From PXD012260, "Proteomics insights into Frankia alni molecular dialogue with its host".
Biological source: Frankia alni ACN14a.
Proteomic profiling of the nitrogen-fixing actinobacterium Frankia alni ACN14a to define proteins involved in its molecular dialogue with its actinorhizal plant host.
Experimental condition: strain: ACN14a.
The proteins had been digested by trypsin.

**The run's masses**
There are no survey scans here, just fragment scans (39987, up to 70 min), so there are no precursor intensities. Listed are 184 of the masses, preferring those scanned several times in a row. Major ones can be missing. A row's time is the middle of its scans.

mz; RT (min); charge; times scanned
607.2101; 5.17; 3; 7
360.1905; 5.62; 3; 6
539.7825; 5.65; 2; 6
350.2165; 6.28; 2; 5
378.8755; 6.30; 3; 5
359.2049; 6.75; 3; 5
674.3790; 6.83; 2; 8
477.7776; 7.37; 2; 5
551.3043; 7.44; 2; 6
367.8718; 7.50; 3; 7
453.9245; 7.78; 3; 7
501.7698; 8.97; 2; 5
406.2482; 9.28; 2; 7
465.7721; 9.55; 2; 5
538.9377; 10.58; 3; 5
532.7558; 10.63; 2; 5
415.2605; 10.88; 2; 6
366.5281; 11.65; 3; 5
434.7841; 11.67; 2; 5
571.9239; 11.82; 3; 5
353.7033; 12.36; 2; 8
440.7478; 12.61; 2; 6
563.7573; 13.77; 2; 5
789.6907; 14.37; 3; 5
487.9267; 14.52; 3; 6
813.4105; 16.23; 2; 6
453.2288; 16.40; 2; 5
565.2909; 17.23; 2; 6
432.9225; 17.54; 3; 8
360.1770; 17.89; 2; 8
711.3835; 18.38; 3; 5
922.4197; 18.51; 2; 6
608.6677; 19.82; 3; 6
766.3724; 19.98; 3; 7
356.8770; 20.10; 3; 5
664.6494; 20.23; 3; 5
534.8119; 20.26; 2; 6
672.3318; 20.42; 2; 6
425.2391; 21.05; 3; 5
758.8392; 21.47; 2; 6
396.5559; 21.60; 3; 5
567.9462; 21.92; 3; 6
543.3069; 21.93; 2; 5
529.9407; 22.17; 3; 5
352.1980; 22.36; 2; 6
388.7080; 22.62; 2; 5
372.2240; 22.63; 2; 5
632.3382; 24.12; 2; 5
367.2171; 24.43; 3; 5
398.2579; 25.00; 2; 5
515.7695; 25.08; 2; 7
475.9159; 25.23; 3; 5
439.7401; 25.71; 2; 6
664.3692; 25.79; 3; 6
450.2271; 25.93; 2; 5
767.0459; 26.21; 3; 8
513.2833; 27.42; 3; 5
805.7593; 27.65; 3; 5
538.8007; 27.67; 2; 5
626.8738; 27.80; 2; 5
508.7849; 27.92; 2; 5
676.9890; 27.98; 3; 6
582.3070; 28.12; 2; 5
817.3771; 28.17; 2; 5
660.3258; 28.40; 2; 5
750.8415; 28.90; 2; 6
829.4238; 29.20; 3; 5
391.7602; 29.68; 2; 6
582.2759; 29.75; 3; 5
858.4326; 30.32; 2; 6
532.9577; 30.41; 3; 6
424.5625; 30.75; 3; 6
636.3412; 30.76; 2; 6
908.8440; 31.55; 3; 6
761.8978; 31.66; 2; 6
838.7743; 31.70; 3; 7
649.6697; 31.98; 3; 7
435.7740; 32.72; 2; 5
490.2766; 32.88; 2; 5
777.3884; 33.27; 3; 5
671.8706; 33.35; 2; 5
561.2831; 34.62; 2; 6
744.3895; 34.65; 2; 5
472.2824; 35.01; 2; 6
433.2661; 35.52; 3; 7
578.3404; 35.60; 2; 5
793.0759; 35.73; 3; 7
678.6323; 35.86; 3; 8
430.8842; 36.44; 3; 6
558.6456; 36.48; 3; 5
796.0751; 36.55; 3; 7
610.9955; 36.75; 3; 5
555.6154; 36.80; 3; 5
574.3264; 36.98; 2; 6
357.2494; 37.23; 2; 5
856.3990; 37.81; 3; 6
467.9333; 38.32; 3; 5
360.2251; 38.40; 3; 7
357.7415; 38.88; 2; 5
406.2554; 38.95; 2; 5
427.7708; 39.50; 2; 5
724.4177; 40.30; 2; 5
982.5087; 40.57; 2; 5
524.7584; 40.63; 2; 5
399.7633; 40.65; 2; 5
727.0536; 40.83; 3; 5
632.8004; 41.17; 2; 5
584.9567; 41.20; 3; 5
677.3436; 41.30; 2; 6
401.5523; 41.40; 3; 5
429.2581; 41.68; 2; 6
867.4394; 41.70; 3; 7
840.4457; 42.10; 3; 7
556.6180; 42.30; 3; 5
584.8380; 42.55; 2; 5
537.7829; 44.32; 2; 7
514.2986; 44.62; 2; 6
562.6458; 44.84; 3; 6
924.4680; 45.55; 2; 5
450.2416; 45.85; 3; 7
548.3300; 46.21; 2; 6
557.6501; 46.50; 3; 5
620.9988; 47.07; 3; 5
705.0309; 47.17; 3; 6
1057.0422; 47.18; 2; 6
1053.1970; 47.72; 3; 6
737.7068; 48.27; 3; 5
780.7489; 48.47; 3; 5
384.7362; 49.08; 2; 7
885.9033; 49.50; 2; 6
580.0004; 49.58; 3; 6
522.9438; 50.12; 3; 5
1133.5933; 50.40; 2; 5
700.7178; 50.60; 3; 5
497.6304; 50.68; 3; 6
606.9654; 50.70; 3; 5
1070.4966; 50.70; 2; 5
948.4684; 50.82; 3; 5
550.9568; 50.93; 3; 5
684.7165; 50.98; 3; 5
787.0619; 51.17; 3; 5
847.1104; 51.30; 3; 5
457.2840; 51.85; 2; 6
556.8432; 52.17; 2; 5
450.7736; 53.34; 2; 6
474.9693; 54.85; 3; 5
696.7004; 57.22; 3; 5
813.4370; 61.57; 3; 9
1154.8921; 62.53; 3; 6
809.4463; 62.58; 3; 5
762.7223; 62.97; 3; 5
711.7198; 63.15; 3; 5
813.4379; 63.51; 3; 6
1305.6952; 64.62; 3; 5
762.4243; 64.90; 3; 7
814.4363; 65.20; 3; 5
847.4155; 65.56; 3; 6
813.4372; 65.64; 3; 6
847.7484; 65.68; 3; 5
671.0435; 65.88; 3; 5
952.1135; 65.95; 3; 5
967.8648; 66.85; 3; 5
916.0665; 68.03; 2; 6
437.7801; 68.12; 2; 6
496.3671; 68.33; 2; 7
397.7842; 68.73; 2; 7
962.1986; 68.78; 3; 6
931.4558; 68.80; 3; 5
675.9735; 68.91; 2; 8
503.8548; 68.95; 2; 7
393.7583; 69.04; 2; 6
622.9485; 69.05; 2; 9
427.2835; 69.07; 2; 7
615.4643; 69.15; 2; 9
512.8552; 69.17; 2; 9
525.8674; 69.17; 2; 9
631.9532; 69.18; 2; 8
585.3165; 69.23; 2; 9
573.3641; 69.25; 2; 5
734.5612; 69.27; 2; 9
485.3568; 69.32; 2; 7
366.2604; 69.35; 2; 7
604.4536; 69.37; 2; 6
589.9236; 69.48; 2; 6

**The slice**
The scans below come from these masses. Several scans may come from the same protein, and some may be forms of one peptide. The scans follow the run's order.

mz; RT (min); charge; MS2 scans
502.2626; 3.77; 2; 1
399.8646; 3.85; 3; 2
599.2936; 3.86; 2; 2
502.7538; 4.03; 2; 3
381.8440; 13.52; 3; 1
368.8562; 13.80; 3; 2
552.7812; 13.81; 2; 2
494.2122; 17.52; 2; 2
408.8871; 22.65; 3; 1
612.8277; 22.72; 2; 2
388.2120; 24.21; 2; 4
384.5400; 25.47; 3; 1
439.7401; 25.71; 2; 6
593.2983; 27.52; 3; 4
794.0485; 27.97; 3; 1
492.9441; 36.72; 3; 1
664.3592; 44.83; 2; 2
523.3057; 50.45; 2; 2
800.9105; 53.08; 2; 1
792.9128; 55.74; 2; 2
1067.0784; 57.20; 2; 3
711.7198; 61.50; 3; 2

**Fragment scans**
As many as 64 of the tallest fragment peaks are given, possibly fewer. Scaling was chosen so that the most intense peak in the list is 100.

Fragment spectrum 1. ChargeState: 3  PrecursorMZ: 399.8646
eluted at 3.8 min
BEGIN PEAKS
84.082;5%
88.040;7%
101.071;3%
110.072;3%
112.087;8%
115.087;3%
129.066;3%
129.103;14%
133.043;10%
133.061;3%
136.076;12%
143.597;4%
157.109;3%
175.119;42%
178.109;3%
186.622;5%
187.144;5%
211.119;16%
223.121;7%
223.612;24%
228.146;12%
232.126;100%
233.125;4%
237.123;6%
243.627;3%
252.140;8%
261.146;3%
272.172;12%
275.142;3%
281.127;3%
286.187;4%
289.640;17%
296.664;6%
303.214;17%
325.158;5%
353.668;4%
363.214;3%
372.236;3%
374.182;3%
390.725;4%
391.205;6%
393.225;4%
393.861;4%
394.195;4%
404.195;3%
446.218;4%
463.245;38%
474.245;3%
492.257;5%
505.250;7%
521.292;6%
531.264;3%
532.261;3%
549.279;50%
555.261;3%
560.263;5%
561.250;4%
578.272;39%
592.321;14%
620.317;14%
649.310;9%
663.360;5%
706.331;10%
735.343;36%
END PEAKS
Rank 1: ARYTGADC(cam)KR
Confidence: high
Annotation:
ion	m/z
y1	175.119
y2	303.214
y3	463.245
y3^2	232.126
y4	578.272
y4^2	289.640
y5	649.310
y5^2	325.158
y6	706.331
y6^2	353.668
y7^2	404.195
b2	228.146
b3	391.205
b4	492.257
b5	549.279
b5^2	275.142
b6	620.317
b7	735.343
y1-H2O	157.109
y2-NH3	286.187
y2-NH3^2	143.597
y3-NH3	446.218
y3-NH3^2	223.612
y4-H2O	560.263
y4-NH3	561.250
y4-NH3^2	281.127
y9-NH3^2	555.261
b2-NH3	211.119
b3-NH3	374.182
b4-H2O	474.245
b5-H2O	531.264
a3	363.214
a6	592.321
precursor-H2O^3	393.861
internal GA-CO	101.071
internal GA	129.066
immonium K-NH3	84.082
immonium D	88.040
immonium R-NH3	112.087
immonium C(cam)	133.043
immonium Y	136.076
precursor-H2O^3 iso1	394.195

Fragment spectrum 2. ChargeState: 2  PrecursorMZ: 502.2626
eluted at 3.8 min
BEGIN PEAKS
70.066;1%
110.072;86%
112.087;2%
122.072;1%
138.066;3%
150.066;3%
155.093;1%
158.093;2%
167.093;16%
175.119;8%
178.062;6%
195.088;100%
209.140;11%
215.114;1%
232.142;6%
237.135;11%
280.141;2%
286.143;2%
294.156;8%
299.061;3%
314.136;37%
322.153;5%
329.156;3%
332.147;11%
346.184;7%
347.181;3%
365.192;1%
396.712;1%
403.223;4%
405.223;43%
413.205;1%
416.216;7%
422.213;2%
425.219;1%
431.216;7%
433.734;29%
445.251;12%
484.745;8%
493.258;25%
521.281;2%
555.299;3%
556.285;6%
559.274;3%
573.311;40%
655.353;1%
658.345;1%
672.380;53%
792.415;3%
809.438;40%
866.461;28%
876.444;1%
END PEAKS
Rank 1: HGHVQVNGR
Confidence: high
Annotation:
ion	m/z
y1	175.119
y2	232.142
y3	346.184
y4	445.251
y5	573.311
y6	672.380
y7	809.438
y7^2	405.223
y8	866.461
y8^2	433.734
b2	195.088
b3	332.147
b4	431.216
b5	559.274
b5^2	280.141
b6	658.345
y1-NH3	158.093
y2-NH3	215.114
y3-NH3	329.156
y5-NH3	556.285
y6-NH3	655.353
y7-NH3	792.415
y7-NH3^2	396.712
y8-NH3^2	425.219
b3-H2O	314.136
b4-H2O	413.205
a2	167.093
a4	403.223
precursor-H2O^2	493.258
internal HV-CO	209.140
internal HV	237.135
internal GHV	294.156
internal HVQ	365.192
internal GHVQ	422.213
immonium H	110.072
immonium R-NH3	112.087

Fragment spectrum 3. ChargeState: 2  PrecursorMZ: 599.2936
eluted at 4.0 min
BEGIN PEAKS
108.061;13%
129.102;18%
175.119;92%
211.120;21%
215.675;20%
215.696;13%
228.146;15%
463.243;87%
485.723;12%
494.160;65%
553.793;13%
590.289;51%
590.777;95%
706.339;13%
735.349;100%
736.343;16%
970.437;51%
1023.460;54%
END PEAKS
Same neutral mass as scan 1, at another charge and at about the same time. The peaks in common include that scan's b2, b7, y1, y3 and y6.
Rank 1: ARYTGADC(cam)KR
Confidence: fairly high
Annotation:
ion	m/z
y1	175.119
y3	463.243
y6	706.339
y8	970.437
y8^2	485.723
b2	228.146
b7	735.349
b9	1023.460
b2-NH3	211.120
precursor-H2O^2	590.289
precursor-NH3^2	590.777

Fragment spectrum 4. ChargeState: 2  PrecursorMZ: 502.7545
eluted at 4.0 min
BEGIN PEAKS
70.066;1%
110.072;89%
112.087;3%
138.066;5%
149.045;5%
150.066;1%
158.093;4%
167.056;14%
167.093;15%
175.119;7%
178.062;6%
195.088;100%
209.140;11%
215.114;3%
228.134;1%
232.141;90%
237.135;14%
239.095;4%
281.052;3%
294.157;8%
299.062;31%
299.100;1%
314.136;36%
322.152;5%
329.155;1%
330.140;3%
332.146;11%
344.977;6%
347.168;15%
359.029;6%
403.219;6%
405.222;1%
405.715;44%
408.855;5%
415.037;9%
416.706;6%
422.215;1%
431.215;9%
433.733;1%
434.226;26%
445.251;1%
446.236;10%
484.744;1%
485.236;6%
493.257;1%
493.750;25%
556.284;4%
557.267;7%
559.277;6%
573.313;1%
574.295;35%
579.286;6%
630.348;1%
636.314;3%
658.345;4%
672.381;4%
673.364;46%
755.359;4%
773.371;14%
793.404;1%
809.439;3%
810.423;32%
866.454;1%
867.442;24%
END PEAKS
Against scan 2, the neutral mass is about 0.98 Da heavier. Shared peaks include scan 2's b2, b3, b4, b5, b6, y1 and y2. Shifted by that mass: that scan's y3 to 347.168, y4 to 446.236, y5 to 574.295, y6 to 673.364, y7 to 810.423.
Rank 1: HGHVQVN(deam)GR
Confidence: high
Annotation:
ion	m/z
y1	175.119
y2	232.141
y3	347.168
y4	446.236
y5	574.295
y6	673.364
y7	810.423
y7^2	405.715
y8	867.442
y8^2	434.226
b2	195.088
b3	332.146
b4	431.215
b5	559.277
b6	658.345
b7	773.371
y1-NH3	158.093
y2-NH3	215.114
y3-H2O	329.155
y3-NH3	330.140
y5-NH3	557.267
y7-NH3	793.404
b3-H2O	314.136
b7-H2O	755.359
a2	167.093
a4	403.219
a6	630.348
precursor-H2O^2	493.750
internal HV-CO	209.140
internal VQ	228.134
internal HV	237.135
internal GHV	294.157
internal GHVQ	422.215
immonium H	110.072
immonium R-NH3	112.087

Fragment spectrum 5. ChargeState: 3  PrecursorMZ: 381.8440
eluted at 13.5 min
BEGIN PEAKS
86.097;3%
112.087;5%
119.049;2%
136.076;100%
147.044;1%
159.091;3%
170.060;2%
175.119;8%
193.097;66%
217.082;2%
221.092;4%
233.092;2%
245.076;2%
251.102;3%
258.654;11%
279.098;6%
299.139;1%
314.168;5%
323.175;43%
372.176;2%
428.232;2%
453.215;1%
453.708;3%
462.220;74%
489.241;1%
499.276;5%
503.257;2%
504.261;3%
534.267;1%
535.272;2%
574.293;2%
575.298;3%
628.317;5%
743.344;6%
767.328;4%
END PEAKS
Rank 1: GYYDEANRR
Confidence: high
Annotation:
ion	m/z
y1	175.119
y4^2	258.654
y5^2	323.175
y7^2	462.220
b2	221.092
y3-NH3	428.232
y4-NH3	499.276
y5-NH3	628.317
y5-H2O^2	314.168
y6-NH3	743.344
y6-NH3^2	372.176
y7-H2O^2	453.215
y7-NH3^2	453.708
a2	193.097
internal DE-CO	217.082
internal DE	245.076
internal YD-CO	251.102
internal YD	279.098
immonium R-NH3	112.087
immonium Y	136.076

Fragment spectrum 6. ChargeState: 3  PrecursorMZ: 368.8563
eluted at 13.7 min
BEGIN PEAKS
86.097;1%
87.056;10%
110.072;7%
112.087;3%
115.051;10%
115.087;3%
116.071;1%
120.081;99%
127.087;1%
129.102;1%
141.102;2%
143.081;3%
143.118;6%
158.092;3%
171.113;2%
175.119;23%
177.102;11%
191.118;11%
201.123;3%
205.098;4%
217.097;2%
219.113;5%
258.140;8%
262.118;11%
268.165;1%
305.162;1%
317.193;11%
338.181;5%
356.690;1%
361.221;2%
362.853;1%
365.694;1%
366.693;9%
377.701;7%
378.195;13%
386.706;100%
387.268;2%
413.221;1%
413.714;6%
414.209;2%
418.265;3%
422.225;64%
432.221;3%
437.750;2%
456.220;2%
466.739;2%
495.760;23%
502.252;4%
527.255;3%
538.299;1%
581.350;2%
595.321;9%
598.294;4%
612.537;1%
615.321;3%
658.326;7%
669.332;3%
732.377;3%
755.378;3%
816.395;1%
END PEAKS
Rank 1: GGFAPSRDAAR
Confidence: high
Annotation:
ion	m/z
y1	175.119
y3	317.193
y4	432.221
y6^2	338.181
y7^2	386.706
y8^2	422.225
y9^2	495.760
b2	115.051
b3	262.118
y1-NH3	158.092
y4-H2O	414.209
y6-NH3	658.326
y7-NH3	755.378
y7-H2O^2	377.701
y7-NH3^2	378.195
y8-H2O^2	413.221
y8-NH3^2	413.714
a2	87.056
precursor-H2O^3	362.853
internal AA-CO	115.087
internal AA	143.081
internal GF-CO	177.102
internal FA-CO	191.118
internal GF	205.098
internal FA	219.113
internal PSRD	456.220
internal PSRDA	527.255
internal PSRDAA	598.294
immonium R-NH3	112.087
immonium F	120.081

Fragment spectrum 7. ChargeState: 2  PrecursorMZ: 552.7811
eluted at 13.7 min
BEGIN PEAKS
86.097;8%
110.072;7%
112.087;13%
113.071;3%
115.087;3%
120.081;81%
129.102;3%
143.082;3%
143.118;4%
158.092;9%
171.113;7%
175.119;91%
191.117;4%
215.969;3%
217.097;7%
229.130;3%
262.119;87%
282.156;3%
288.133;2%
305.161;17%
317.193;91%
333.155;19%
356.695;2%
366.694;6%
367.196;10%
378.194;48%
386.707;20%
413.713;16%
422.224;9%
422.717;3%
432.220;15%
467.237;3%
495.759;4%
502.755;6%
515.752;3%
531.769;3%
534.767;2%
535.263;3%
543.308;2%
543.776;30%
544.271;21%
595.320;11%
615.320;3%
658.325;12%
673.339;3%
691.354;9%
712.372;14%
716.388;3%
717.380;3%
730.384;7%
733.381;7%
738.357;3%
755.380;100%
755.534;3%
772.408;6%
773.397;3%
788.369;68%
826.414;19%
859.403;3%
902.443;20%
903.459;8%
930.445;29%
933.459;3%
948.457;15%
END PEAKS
Same neutral mass as scan 6, at another charge and at about the same time. The peaks in common include scan 6's b3, y1, y3, y4, y7^2, y8^2 and y9^2.
Rank 1: GGFAPSRDAAR
Confidence: high
Annotation:
ion	m/z
y1	175.119
y3	317.193
y4	432.220
y7	772.408
y7^2	386.707
y8^2	422.224
y9^2	495.759
b3	262.119
b4	333.155
b7	673.339
b8	788.369
b9	859.403
b10	930.445
y1-NH3	158.092
y2-NH3	229.130
y6-NH3	658.325
y7-NH3	755.380
y7-NH3^2	378.194
y8-NH3	826.414
y8-NH3^2	413.713
y10-NH3^2	515.752
a4	305.161
a10	902.443
precursor-H2O^2	543.776
precursor-NH3^2	544.271
internal AA-CO	115.087
internal AA	143.082
immonium R-NH3	112.087
immonium F	120.081

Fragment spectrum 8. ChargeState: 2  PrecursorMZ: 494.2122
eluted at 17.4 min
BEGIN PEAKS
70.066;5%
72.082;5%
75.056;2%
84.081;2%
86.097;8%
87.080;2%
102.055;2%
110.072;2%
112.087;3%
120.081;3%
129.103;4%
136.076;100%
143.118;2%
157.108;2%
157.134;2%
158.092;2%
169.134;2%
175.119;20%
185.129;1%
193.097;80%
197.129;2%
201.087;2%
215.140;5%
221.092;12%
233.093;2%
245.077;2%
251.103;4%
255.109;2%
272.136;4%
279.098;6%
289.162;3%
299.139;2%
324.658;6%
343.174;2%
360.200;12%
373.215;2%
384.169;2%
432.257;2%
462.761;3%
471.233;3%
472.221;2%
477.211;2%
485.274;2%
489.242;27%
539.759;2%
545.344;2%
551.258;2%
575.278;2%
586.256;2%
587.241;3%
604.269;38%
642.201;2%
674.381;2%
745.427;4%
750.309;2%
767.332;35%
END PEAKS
Against scan 5, the neutral mass is about 156.10 Da lighter. Shared peaks include scan 5's b2 and y1. Shifted by that mass, divided by the ion's charge: scan 5's y7^2 to 384.169 (y6^2 here).
Rank 1: GYYDEANR
Confidence: high
Annotation:
ion	m/z
y1	175.119
y2	289.162
y3	360.200
y4	489.242
y5	604.269
y6	767.332
y6^2	384.169
b2	221.092
y1-H2O	157.108
y1-NH3	158.092
y2-NH3	272.136
y3-NH3	343.174
y4-H2O	471.233
y5-H2O	586.256
y5-NH3	587.241
y6-NH3	750.309
a2	193.097
internal EA	201.087
internal DE	245.077
internal YD-CO	251.103
internal YD	279.098
immonium E	102.055
immonium R-NH3	112.087
immonium Y	136.076

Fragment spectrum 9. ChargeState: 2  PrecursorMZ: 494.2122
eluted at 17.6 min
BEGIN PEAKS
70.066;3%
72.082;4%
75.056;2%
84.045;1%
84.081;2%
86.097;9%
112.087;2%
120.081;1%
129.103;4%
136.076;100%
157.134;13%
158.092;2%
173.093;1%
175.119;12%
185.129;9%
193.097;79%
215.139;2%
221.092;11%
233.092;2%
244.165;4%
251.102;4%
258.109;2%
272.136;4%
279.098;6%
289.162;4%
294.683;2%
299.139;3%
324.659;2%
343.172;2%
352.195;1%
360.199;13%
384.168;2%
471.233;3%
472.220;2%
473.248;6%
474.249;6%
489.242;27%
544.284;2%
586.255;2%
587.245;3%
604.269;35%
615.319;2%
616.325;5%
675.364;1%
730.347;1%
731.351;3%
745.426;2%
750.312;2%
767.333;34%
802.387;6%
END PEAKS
The same precursor as scan 8 and at about the same time. The peaks in common include scan 8's b2, y1, y2, y3, y4, y5, y6 and y6^2.
Rank 1: GYYDEANR
Confidence: high
Annotation:
ion	m/z
y1	175.119
y2	289.162
y3	360.199
y4	489.242
y5	604.269
y6	767.333
y6^2	384.168
b2	221.092
y1-NH3	158.092
y2-NH3	272.136
y3-NH3	343.172
y4-H2O	471.233
y4-NH3	472.220
y5-H2O	586.255
y5-NH3	587.245
y6-NH3	750.312
a2	193.097
internal YD-CO	251.102
internal YD	279.098
immonium E-H2O	84.045
immonium R-NH3	112.087
immonium Y	136.076
Further peaks fit a co-eluting peptide: ALADAAPGSGR, 2+, precursor 493.26. Ions: b2 185.129, y5 473.248, y6 544.284, y7 615.319, y8 730.347

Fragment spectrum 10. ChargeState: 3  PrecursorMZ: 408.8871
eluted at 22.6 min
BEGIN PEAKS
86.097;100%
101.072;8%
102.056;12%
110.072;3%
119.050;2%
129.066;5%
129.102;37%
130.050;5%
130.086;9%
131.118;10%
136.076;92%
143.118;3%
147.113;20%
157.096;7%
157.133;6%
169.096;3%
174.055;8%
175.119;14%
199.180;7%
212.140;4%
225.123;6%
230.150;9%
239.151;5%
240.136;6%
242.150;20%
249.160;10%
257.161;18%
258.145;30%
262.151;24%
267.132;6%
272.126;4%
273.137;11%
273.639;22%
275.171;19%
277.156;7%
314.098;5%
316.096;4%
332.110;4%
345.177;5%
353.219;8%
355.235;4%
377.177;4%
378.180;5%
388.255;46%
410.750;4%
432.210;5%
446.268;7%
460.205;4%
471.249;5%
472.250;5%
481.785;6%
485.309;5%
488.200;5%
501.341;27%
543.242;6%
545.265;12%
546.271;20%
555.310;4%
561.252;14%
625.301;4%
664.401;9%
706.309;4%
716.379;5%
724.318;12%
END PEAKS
Rank 1: TKDSEYLLQK
Confidence: high
Annotation:
ion	m/z
y1	147.113
y2	275.171
y3	388.255
y4	501.341
y5	664.401
b2	230.150
b3	345.177
b4	432.210
b5	561.252
b6	724.318
y1-H2O	129.102
y1-NH3	130.086
y2-H2O	257.161
y2-NH3	258.145
b2-H2O	212.140
b5-H2O	543.242
b5-H2O^2	272.126
b6-H2O	706.309
internal LQ	242.150
internal YL-CO	249.160
internal YL	277.156
internal DSE-H2O	314.098
internal DSE	332.110
internal LLQ	355.235
internal KDSE	460.205
immonium L/I	86.097
immonium Q	101.072
immonium E	102.056
immonium Y	136.076

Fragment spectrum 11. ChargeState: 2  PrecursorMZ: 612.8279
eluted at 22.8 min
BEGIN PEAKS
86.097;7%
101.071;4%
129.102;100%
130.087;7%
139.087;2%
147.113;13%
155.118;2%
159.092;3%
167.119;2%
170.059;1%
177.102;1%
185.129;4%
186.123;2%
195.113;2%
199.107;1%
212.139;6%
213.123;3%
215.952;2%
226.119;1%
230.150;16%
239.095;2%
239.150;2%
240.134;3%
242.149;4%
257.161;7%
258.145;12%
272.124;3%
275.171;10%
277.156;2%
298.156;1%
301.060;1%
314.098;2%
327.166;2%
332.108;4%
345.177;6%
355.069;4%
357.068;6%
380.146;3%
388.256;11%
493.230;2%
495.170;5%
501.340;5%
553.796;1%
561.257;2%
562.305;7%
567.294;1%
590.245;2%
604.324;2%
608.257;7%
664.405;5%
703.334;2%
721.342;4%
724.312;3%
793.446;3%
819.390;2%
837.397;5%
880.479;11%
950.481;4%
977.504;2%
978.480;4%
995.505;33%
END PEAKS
Same neutral mass as scan 10, at another charge and at about the same time. The peaks in common include scan 10's b3, b5, b6, y1, y2, y3, y4 and y5.
Rank 1: TKDSEYLLQK
Confidence: high
Annotation:
ion	m/z
y1	147.113
y2	275.171
y3	388.256
y4	501.340
y5	664.405
y6	793.446
y7	880.479
y8	995.505
y9^2	562.305
b2	230.150
b3	345.177
b5	561.257
b6	724.312
b7	837.397
b8	950.481
y1-H2O	129.102
y1-NH3	130.087
y2-H2O	257.161
y2-NH3	258.145
y8-H2O	977.504
y8-NH3	978.480
y9-NH3^2	553.796
b2-H2O	212.139
b2-NH3	213.123
b3-H2O	327.166
b5-H2O^2	272.124
b7-H2O	819.390
internal LQ	242.149
internal YL	277.156
internal DSE-H2O	314.098
internal DSE	332.108
internal SEY	380.146
internal SEYL	493.230
internal DSEY	495.170
immonium L/I	86.097
immonium Q	101.071

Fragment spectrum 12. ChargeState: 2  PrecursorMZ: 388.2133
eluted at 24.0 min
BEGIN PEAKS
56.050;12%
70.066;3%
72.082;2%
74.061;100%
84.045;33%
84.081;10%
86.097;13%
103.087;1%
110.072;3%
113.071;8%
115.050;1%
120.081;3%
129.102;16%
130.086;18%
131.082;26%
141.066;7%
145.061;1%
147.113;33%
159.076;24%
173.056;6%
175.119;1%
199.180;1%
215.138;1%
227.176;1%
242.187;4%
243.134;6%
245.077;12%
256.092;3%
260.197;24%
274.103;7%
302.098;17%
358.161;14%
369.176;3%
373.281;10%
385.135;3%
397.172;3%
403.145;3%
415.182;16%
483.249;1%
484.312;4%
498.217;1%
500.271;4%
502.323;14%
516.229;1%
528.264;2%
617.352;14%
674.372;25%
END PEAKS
Rank 1: TGDELLK
Confidence: high
Annotation:
ion	m/z
y1	147.113
y2	260.197
y3	373.281
y4	502.323
y5	617.352
y6	674.372
b2	159.076
b3	274.103
b4	403.145
b5	516.229
y1-H2O	129.102
y1-NH3	130.086
y2-H2O	242.187
y4-H2O	484.312
b2-H2O	141.066
b3-H2O	256.092
b4-H2O	385.135
b5-H2O	498.217
a1	74.061
a2	131.082
internal GD-CO	145.061
internal GD	173.056
internal LL-CO	199.180
internal EL-CO	215.138
internal LL	227.176
internal EL	243.134
internal DE	245.077
internal GDE	302.098
internal DEL	358.161
internal GDEL	415.182
immonium E-H2O	84.045
immonium K-NH3	84.081
immonium L/I	86.097

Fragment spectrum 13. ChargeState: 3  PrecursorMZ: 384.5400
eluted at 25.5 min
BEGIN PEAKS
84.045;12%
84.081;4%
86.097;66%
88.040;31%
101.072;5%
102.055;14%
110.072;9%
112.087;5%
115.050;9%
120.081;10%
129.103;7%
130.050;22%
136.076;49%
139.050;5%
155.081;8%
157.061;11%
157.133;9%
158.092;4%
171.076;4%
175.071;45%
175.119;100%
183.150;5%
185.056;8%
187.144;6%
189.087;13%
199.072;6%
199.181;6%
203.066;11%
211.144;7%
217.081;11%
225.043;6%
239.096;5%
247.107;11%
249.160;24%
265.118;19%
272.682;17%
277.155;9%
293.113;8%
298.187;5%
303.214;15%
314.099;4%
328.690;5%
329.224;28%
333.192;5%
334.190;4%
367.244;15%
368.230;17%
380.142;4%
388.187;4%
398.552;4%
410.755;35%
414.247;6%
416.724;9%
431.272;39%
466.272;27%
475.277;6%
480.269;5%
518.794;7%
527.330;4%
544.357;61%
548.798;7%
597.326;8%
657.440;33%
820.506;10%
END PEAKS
Rank 1: DSEYLLQKR
Confidence: high
Annotation:
ion	m/z
y1	175.119
y2	303.214
y3	431.272
y4	544.357
y4^2	272.682
y5	657.440
y5^2	329.224
y6	820.506
y6^2	410.755
y7^2	475.277
y8^2	518.794
b2	203.066
y1-NH3	158.092
y3-NH3	414.247
y4-NH3	527.330
y7-H2O^2	466.272
b2-H2O	185.056
b3-H2O	314.099
a1	88.040
a2	175.071
internal SE-CO	189.087
internal SE-H2O	199.072
internal SE	217.081
internal YL-CO	249.160
internal EY-CO	265.118
internal YL	277.155
internal EY	293.113
immonium E-H2O	84.045
immonium K-NH3	84.081
immonium L/I	86.097
immonium Q	101.072
immonium E	102.055
immonium R-NH3	112.087
immonium Y	136.076

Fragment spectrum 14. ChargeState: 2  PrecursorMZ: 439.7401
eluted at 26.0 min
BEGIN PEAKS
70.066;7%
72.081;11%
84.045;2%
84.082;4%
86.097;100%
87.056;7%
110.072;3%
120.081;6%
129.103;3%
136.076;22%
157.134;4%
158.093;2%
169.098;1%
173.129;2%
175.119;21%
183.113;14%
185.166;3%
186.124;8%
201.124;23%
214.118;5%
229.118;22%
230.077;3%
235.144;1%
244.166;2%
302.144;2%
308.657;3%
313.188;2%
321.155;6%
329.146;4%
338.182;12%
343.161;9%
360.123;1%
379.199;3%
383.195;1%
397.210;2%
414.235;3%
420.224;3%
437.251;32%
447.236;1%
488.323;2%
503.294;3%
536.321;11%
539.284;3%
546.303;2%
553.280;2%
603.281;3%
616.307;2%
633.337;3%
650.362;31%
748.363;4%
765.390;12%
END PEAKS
Rank 1: LDNVVYR
Confidence: high
Annotation:
ion	m/z
y1	175.119
y2	338.182
y3	437.251
y4	536.321
y5	650.362
y6	765.390
y6^2	383.195
b2	229.118
b3	343.161
y1-NH3	158.093
y2-NH3	321.155
y3-NH3	420.224
y5-NH3	633.337
y6-NH3	748.363
a2	201.124
internal NV-CO	186.124
internal NV	214.118
internal DN	230.077
internal NVV	313.188
internal DNV	329.146
immonium V	72.081
immonium L/I	86.097
immonium N	87.056
immonium Y	136.076

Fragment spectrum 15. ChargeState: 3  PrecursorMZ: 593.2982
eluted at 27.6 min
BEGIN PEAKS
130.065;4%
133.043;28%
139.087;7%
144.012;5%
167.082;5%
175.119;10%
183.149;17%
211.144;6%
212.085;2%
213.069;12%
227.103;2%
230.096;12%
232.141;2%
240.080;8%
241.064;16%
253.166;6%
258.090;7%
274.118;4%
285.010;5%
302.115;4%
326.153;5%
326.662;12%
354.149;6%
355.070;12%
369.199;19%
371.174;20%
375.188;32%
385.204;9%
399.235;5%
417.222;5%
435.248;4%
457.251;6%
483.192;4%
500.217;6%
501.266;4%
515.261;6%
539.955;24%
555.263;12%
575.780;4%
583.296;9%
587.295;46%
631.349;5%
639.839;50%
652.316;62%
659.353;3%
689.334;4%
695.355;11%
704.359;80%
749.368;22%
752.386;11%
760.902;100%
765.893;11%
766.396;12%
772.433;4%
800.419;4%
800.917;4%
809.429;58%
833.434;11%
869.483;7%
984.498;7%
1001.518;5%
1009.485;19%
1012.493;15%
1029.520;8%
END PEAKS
Rank 1: C(cam)PIEIRPYPPGEHGR
Confidence: high
Annotation:
ion	m/z
y1	175.119
y2	232.141
y3	369.199
y5	555.263
y6	652.316
y6^2	326.662
y7	749.368
y7^2	375.188
y9	1009.485
y10^2	583.296
y11^2	639.839
y12^2	704.359
y13^2	760.902
y14^2	809.429
y14^3	539.955
b2	258.090
b3	371.174
b4	500.217
b6^2	385.204
b8	1029.520
b8^2	515.261
y12-H2O^2	695.355
y14-H2O^2	800.419
y14-NH3^2	800.917
b2-H2O	240.080
b8-NH3	1012.493
a1	133.043
a2	230.096
a8	1001.518
precursor-H2O^3	587.295
internal PI-CO	183.149
internal PI	211.144
internal EIR	399.235
internal RPY	417.222

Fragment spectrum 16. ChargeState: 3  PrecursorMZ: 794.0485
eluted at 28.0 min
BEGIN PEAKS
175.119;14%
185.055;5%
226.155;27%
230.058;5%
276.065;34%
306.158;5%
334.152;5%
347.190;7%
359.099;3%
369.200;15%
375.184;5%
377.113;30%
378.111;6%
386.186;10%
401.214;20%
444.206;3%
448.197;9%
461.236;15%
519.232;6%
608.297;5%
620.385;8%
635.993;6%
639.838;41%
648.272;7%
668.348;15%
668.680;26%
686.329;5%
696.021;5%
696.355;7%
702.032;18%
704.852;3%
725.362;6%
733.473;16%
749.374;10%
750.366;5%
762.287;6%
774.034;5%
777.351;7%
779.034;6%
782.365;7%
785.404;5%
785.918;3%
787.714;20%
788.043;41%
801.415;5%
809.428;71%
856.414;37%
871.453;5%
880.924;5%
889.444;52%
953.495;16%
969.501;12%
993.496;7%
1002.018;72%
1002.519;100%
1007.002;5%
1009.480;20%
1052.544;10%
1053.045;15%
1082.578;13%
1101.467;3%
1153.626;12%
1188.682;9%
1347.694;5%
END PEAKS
Rank 1: C(cam)DTPKC(cam)PIEIRPYPPGEHGR with an M+1 precursor
Confidence: high
Annotation:
ion	m/z
y1	175.119
y3	369.200
y7	749.374
y7^2	375.184
y9	1009.480
y11^2	639.838
y14^2	809.428
y15^2	889.444
y16^2	953.495
y17^2	1002.018
y17^3	668.348
y18^2	1052.544
y18^3	702.032
b2	276.065
b3	377.113
b6	762.287
b9	1101.467
y15-NH3^2	880.924
y17-NH3^2	993.496
b3-H2O	359.099
precursor-H2O^3	787.714
precursor-NH3^3	788.043
internal PK	226.155
internal PKC(cam)	386.186
internal PKC(cam)PIE	725.362
y17^3 iso1	668.680
y17^2 iso1	1002.519
y18^2 iso1	1053.045

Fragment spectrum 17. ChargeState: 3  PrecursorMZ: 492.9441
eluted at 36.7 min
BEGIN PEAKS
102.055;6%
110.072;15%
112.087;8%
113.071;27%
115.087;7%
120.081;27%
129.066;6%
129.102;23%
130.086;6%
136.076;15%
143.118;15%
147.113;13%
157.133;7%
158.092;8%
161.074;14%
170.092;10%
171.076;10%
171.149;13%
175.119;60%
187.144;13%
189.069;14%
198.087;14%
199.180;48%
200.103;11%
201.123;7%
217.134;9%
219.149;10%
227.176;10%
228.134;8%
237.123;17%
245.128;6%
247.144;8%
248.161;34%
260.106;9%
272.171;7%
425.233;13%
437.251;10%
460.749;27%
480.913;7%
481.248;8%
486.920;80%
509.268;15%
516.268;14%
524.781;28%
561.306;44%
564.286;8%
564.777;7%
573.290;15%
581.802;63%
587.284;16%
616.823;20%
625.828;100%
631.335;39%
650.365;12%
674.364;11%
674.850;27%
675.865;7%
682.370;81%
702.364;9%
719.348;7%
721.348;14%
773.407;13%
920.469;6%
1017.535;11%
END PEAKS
Relative to scan 14, the neutral mass is about 598.34 Da heavier. Recurring here: scan 14's y1, y3 and y5. Shifted by that mass, divided by the ion's charge: that scan's y6^2 to 682.370 (y11^2 here).
Rank 1: ILESRLDNVVYR
Confidence: high
Annotation:
ion	m/z
y1	175.119
y3	437.251
y5	650.365
y9^2	561.306
y10^2	625.828
y11^2	682.370
b2	227.176
y1-NH3	158.092
y10-H2O^2	616.823
a2	199.180
immonium E	102.055
immonium R-NH3	112.087
immonium Y	136.076

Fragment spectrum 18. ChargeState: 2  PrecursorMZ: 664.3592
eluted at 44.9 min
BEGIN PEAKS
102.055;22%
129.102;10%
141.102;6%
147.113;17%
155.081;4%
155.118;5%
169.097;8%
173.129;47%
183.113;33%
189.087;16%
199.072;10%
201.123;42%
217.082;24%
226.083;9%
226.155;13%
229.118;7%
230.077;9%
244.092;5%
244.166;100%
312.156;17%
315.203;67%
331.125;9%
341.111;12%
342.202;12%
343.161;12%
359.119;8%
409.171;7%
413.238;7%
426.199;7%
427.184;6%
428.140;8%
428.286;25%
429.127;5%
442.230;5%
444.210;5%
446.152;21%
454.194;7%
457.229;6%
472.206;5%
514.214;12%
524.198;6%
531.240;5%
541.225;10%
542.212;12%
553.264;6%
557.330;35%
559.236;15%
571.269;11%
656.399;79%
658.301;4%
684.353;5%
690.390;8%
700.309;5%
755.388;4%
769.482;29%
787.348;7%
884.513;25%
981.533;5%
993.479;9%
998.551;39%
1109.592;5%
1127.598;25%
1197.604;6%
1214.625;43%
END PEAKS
Rank 1: ISENDIVEIAPK
Confidence: high
Annotation:
ion	m/z
y1	147.113
y2	244.166
y3	315.203
y4	428.286
y5	557.330
y6	656.399
y7	769.482
y8	884.513
y9	998.551
y10	1127.598
y11	1214.625
b2	201.123
b4	444.210
b5	559.236
y1-H2O	129.102
y2-H2O	226.155
y9-NH3	981.533
y10-H2O	1109.592
y11-NH3	1197.604
b2-H2O	183.113
b3-H2O	312.156
b4-H2O	426.199
b4-NH3	427.184
b5-H2O	541.225
b5-NH3	542.212
a2	173.129
a5	531.240
internal AP-CO	141.102
internal AP	169.097
internal SE-CO	189.087
internal SE-H2O	199.072
internal SE	217.082
internal EN-H2O	226.083
internal DI	229.118
internal ND	230.077
internal EN	244.092
internal SEN	331.125
internal END-H2O	341.111
internal IVE	342.202
internal NDI	343.161
internal END	359.119
internal VEIA	413.238
internal NDIV	442.230
internal SEND	446.152
internal DIVE	457.229
internal ENDI	472.206
immonium E	102.055

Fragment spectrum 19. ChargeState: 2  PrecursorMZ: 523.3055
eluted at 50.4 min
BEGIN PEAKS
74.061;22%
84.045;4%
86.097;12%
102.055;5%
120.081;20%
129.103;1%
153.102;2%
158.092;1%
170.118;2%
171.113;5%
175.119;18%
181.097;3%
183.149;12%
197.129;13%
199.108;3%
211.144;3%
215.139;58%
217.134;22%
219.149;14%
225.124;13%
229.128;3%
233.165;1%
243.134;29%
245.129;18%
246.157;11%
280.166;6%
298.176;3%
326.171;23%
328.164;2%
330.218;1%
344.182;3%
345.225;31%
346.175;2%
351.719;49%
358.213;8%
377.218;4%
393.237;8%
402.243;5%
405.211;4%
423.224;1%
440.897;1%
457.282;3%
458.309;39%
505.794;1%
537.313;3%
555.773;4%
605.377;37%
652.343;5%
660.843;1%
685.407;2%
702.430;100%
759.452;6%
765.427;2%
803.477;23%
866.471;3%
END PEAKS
Rank 1: ELTPFIVAR
Confidence: high
Annotation:
ion	m/z
y1	175.119
y2	246.157
y3	345.225
y4	458.309
y5	605.377
y6	702.430
y6^2	351.719
y7	803.477
y7^2	402.243
b2	243.134
b3	344.182
y1-NH3	158.092
y2-NH3	229.128
y6-NH3	685.407
y7-H2O^2	393.237
b2-H2O	225.124
b3-H2O	326.171
b4-H2O	423.224
a1	102.055
a2	215.139
internal VA	171.113
internal TP-H2O	181.097
internal TP	199.108
internal PF-CO	217.134
internal PF	245.129
internal TPF-H2O	328.164
internal TPF	346.175
internal PFI	358.213
immonium T	74.061
immonium E-H2O	84.045
immonium L/I	86.097
immonium F	120.081
Further peaks fit a co-eluting peptide: FVPLDETIDSFKR, 3+, precursor 522.94. Ions: b4 457.282, y4 537.313, y5 652.343, y6 765.427, y7 866.471

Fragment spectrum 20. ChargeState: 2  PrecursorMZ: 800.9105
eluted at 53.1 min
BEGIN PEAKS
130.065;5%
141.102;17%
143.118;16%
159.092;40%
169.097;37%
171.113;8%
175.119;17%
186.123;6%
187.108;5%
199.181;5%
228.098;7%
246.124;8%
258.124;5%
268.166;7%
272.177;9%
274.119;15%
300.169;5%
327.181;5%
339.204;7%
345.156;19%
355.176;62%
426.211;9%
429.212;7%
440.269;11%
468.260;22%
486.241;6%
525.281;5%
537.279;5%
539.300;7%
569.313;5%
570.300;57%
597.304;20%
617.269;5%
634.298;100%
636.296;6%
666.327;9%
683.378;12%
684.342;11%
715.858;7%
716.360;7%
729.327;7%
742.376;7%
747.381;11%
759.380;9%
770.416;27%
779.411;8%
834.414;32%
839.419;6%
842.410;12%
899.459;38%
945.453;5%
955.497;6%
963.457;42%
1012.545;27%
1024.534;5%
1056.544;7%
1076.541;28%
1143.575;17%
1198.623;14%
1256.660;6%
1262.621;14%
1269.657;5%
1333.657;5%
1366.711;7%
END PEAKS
Rank 1: AVPAWLESIPSQM(ox)R
Confidence: high
Annotation:
ion	m/z
y1	175.119
y5	634.298
y6	747.381
y7	834.414
y8	963.457
y9	1076.541
y10	1262.621
y11	1333.657
y12^2	715.858
b2	171.113
b3	268.166
b4	339.204
b5	525.281
y5-CH4SO	570.300
y5-NH3	617.269
y7-CH4SO	770.416
y8-CH4SO	899.459
y8-H2O	945.453
y9-CH4SO	1012.545
y10-CH4SO	1198.623
y11-CH4SO	1269.657
y12-CH4SO	1366.711
a2	143.118
internal PAW	355.176
internal WLE	429.212
internal PAWL	468.260
internal PAWLE	597.304
immonium W	159.092
y12^2 iso1	716.360

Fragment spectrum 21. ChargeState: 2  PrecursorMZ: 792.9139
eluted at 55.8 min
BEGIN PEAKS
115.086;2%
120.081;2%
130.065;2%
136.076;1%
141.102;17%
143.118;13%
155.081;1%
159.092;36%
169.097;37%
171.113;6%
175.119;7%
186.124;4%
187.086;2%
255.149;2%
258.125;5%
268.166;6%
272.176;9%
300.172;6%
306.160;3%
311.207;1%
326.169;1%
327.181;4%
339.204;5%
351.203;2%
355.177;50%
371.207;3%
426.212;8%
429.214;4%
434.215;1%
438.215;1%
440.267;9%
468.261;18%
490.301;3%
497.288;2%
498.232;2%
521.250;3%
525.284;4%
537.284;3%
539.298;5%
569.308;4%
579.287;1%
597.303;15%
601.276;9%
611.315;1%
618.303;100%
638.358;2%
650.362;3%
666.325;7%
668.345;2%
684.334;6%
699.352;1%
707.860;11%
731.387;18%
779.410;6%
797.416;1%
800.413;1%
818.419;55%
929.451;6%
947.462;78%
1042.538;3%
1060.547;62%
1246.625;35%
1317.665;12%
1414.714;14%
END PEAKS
Compared with scan 20, the neutral mass is about 15.99 Da lighter. The peaks in common include scan 20's b2, b3, b4, b5 and y1. Shifted by that mass: that scan's y5 to 618.303, y6 to 731.387, y7 to 818.419, y8 to 947.462, y9 to 1060.547.
Rank 1: AVPAWLESIPSQMR
Confidence: high
Annotation:
ion	m/z
y1	175.119
y2	306.160
y3	434.215
y4	521.250
y5	618.303
y6	731.387
y7	818.419
y8	947.462
y9	1060.547
y10	1246.625
y11	1317.665
y12	1414.714
y12^2	707.860
b2	171.113
b3	268.166
b4	339.204
b5	525.284
y5-NH3	601.276
y7-H2O	800.413
y8-H2O	929.451
y9-H2O	1042.538
y12-NH3^2	699.352
a2	143.118
a4	311.207
a5	497.288
internal PA-CO	141.102
internal PA	169.097
internal AW	258.125
internal WL-CO	272.176
internal WL	300.172
internal PAW	355.177
internal AWL	371.207
internal WLE	429.214
internal PAWL	468.261
internal PAWLE	597.303
internal PAWLES	684.334
immonium W	159.092

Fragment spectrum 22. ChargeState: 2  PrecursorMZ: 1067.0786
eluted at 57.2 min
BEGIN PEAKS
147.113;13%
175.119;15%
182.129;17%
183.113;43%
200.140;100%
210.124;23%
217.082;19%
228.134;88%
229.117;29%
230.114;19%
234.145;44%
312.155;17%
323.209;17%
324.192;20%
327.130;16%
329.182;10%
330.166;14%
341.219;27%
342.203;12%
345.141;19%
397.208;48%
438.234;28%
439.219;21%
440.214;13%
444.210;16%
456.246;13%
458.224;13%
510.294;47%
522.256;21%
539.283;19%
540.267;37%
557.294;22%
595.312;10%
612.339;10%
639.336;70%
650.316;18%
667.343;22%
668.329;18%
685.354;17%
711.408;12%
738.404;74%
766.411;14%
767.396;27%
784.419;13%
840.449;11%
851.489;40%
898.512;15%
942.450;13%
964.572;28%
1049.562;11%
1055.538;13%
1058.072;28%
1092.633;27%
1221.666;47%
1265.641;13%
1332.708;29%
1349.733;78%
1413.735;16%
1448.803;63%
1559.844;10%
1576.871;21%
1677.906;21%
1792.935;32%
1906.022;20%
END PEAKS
Rank 1: QVIDTQVQEQLIVELYSK
Confidence: high
Annotation:
ion	m/z
y1	147.113
y2	234.145
y3	397.208
y4	510.294
y5	639.336
y6	738.404
y7	851.489
y8	964.572
y9	1092.633
y10	1221.666
y11	1349.733
y12	1448.803
y13	1576.871
y14	1677.906
y15	1792.935
y16	1906.022
b2	228.134
b3	341.219
b4	456.246
b5	557.294
b6	685.354
b7	784.419
y11-NH3	1332.708
y13-NH3	1559.844
b2-H2O	210.124
b3-H2O	323.209
b3-NH3	324.192
b4-H2O	438.234
b4-NH3	439.219
b5-H2O	539.283
b5-NH3	540.267
b6-H2O	667.343
b6-NH3	668.329
b7-H2O	766.411
b7-NH3	767.396
b11-NH3	1265.641
a2	200.140
precursor-H2O^2	1058.072
internal DT	217.082
internal ID	229.117
internal TQ	230.114
internal IDT-H2O	312.155
internal DTQ-H2O	327.130
internal TQV	329.182
internal IDT	330.166
internal IVE	342.203
internal DTQ	345.141
internal DTQV	444.210
internal IDTQ	458.224

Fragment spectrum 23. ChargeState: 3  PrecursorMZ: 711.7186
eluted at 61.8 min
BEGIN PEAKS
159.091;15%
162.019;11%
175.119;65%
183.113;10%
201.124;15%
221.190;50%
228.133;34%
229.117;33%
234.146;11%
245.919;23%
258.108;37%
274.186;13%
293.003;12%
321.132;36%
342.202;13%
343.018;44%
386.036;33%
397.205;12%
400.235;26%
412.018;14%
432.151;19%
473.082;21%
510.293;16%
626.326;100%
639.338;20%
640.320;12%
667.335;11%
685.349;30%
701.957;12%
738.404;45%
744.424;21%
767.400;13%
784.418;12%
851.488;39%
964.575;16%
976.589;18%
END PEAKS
The same neutral mass as scan 22, in a different charge state, but 5 min later. The peaks in common include scan 22's b7, y2, y3, y4, y5, y6, y7 and y8.
Rank 1: QVIDTQVQEQLIVELYSK
Confidence: high
Annotation:
ion	m/z
y2	234.146
y3	397.205
y4	510.293
y5	639.338
y6	738.404
y7	851.488
y8	964.575
b2	228.133
b6	685.349
b7	784.418
b6-H2O	667.335
b7-NH3	767.400
internal IVE	342.202

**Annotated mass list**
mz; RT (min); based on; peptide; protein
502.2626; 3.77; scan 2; HGHVQVNGR; rpsD
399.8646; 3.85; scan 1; ARYTGADC(cam)KR; rpsD
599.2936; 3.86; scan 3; ARYTGADC(cam)KR; rpsD
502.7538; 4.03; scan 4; HGHVQVN(deam)GR; rpsD
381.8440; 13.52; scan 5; GYYDEANRR; rpsD
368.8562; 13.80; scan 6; GGFAPSRDAAR; rpsD
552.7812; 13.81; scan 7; GGFAPSRDAAR; rpsD
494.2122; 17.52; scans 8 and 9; GYYDEANR; rpsD
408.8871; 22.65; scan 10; TKDSEYLLQK; rpsD
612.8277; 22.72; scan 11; TKDSEYLLQK; rpsD
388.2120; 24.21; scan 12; TGDELLK; rpsD
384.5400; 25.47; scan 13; DSEYLLQKR; rpsD
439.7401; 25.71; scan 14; LDNVVYR; rpsD
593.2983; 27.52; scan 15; C(cam)PIEIRPYPPGEHGR; rpsD
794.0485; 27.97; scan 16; C(cam)DTPKC(cam)PIEIRPYPPGEHGR with an M+1 precursor; rpsD
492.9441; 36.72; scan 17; ILESRLDNVVYR; rpsD
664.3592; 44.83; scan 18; ISENDIVEIAPK; rpsD
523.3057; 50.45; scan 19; ELTPFIVAR; rpsD
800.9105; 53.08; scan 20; AVPAWLESIPSQM(ox)R; rpsD
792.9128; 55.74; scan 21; AVPAWLESIPSQMR; rpsD
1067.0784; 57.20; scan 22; QVIDTQVQEQLIVELYSK; rpsD
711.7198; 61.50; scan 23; QVIDTQVQEQLIVELYSK; rpsD

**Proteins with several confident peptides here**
- Scans 1, 2, 3, 4, 5, 6, 7, 8, 9, 10, 11, 12, 13, 14, 15, 16, 17, 18, 19, 20, 21, 22 and 23: 16 peptides of Small ribosomal subunit protein uS4 (rpsD, Q0RRP4). These scans cover residues 2-11, 26-45, 48-58, 76-84, 88-117, 122-130, 139-150, 153-161, 169-182 and 192-209 of its 209 residues.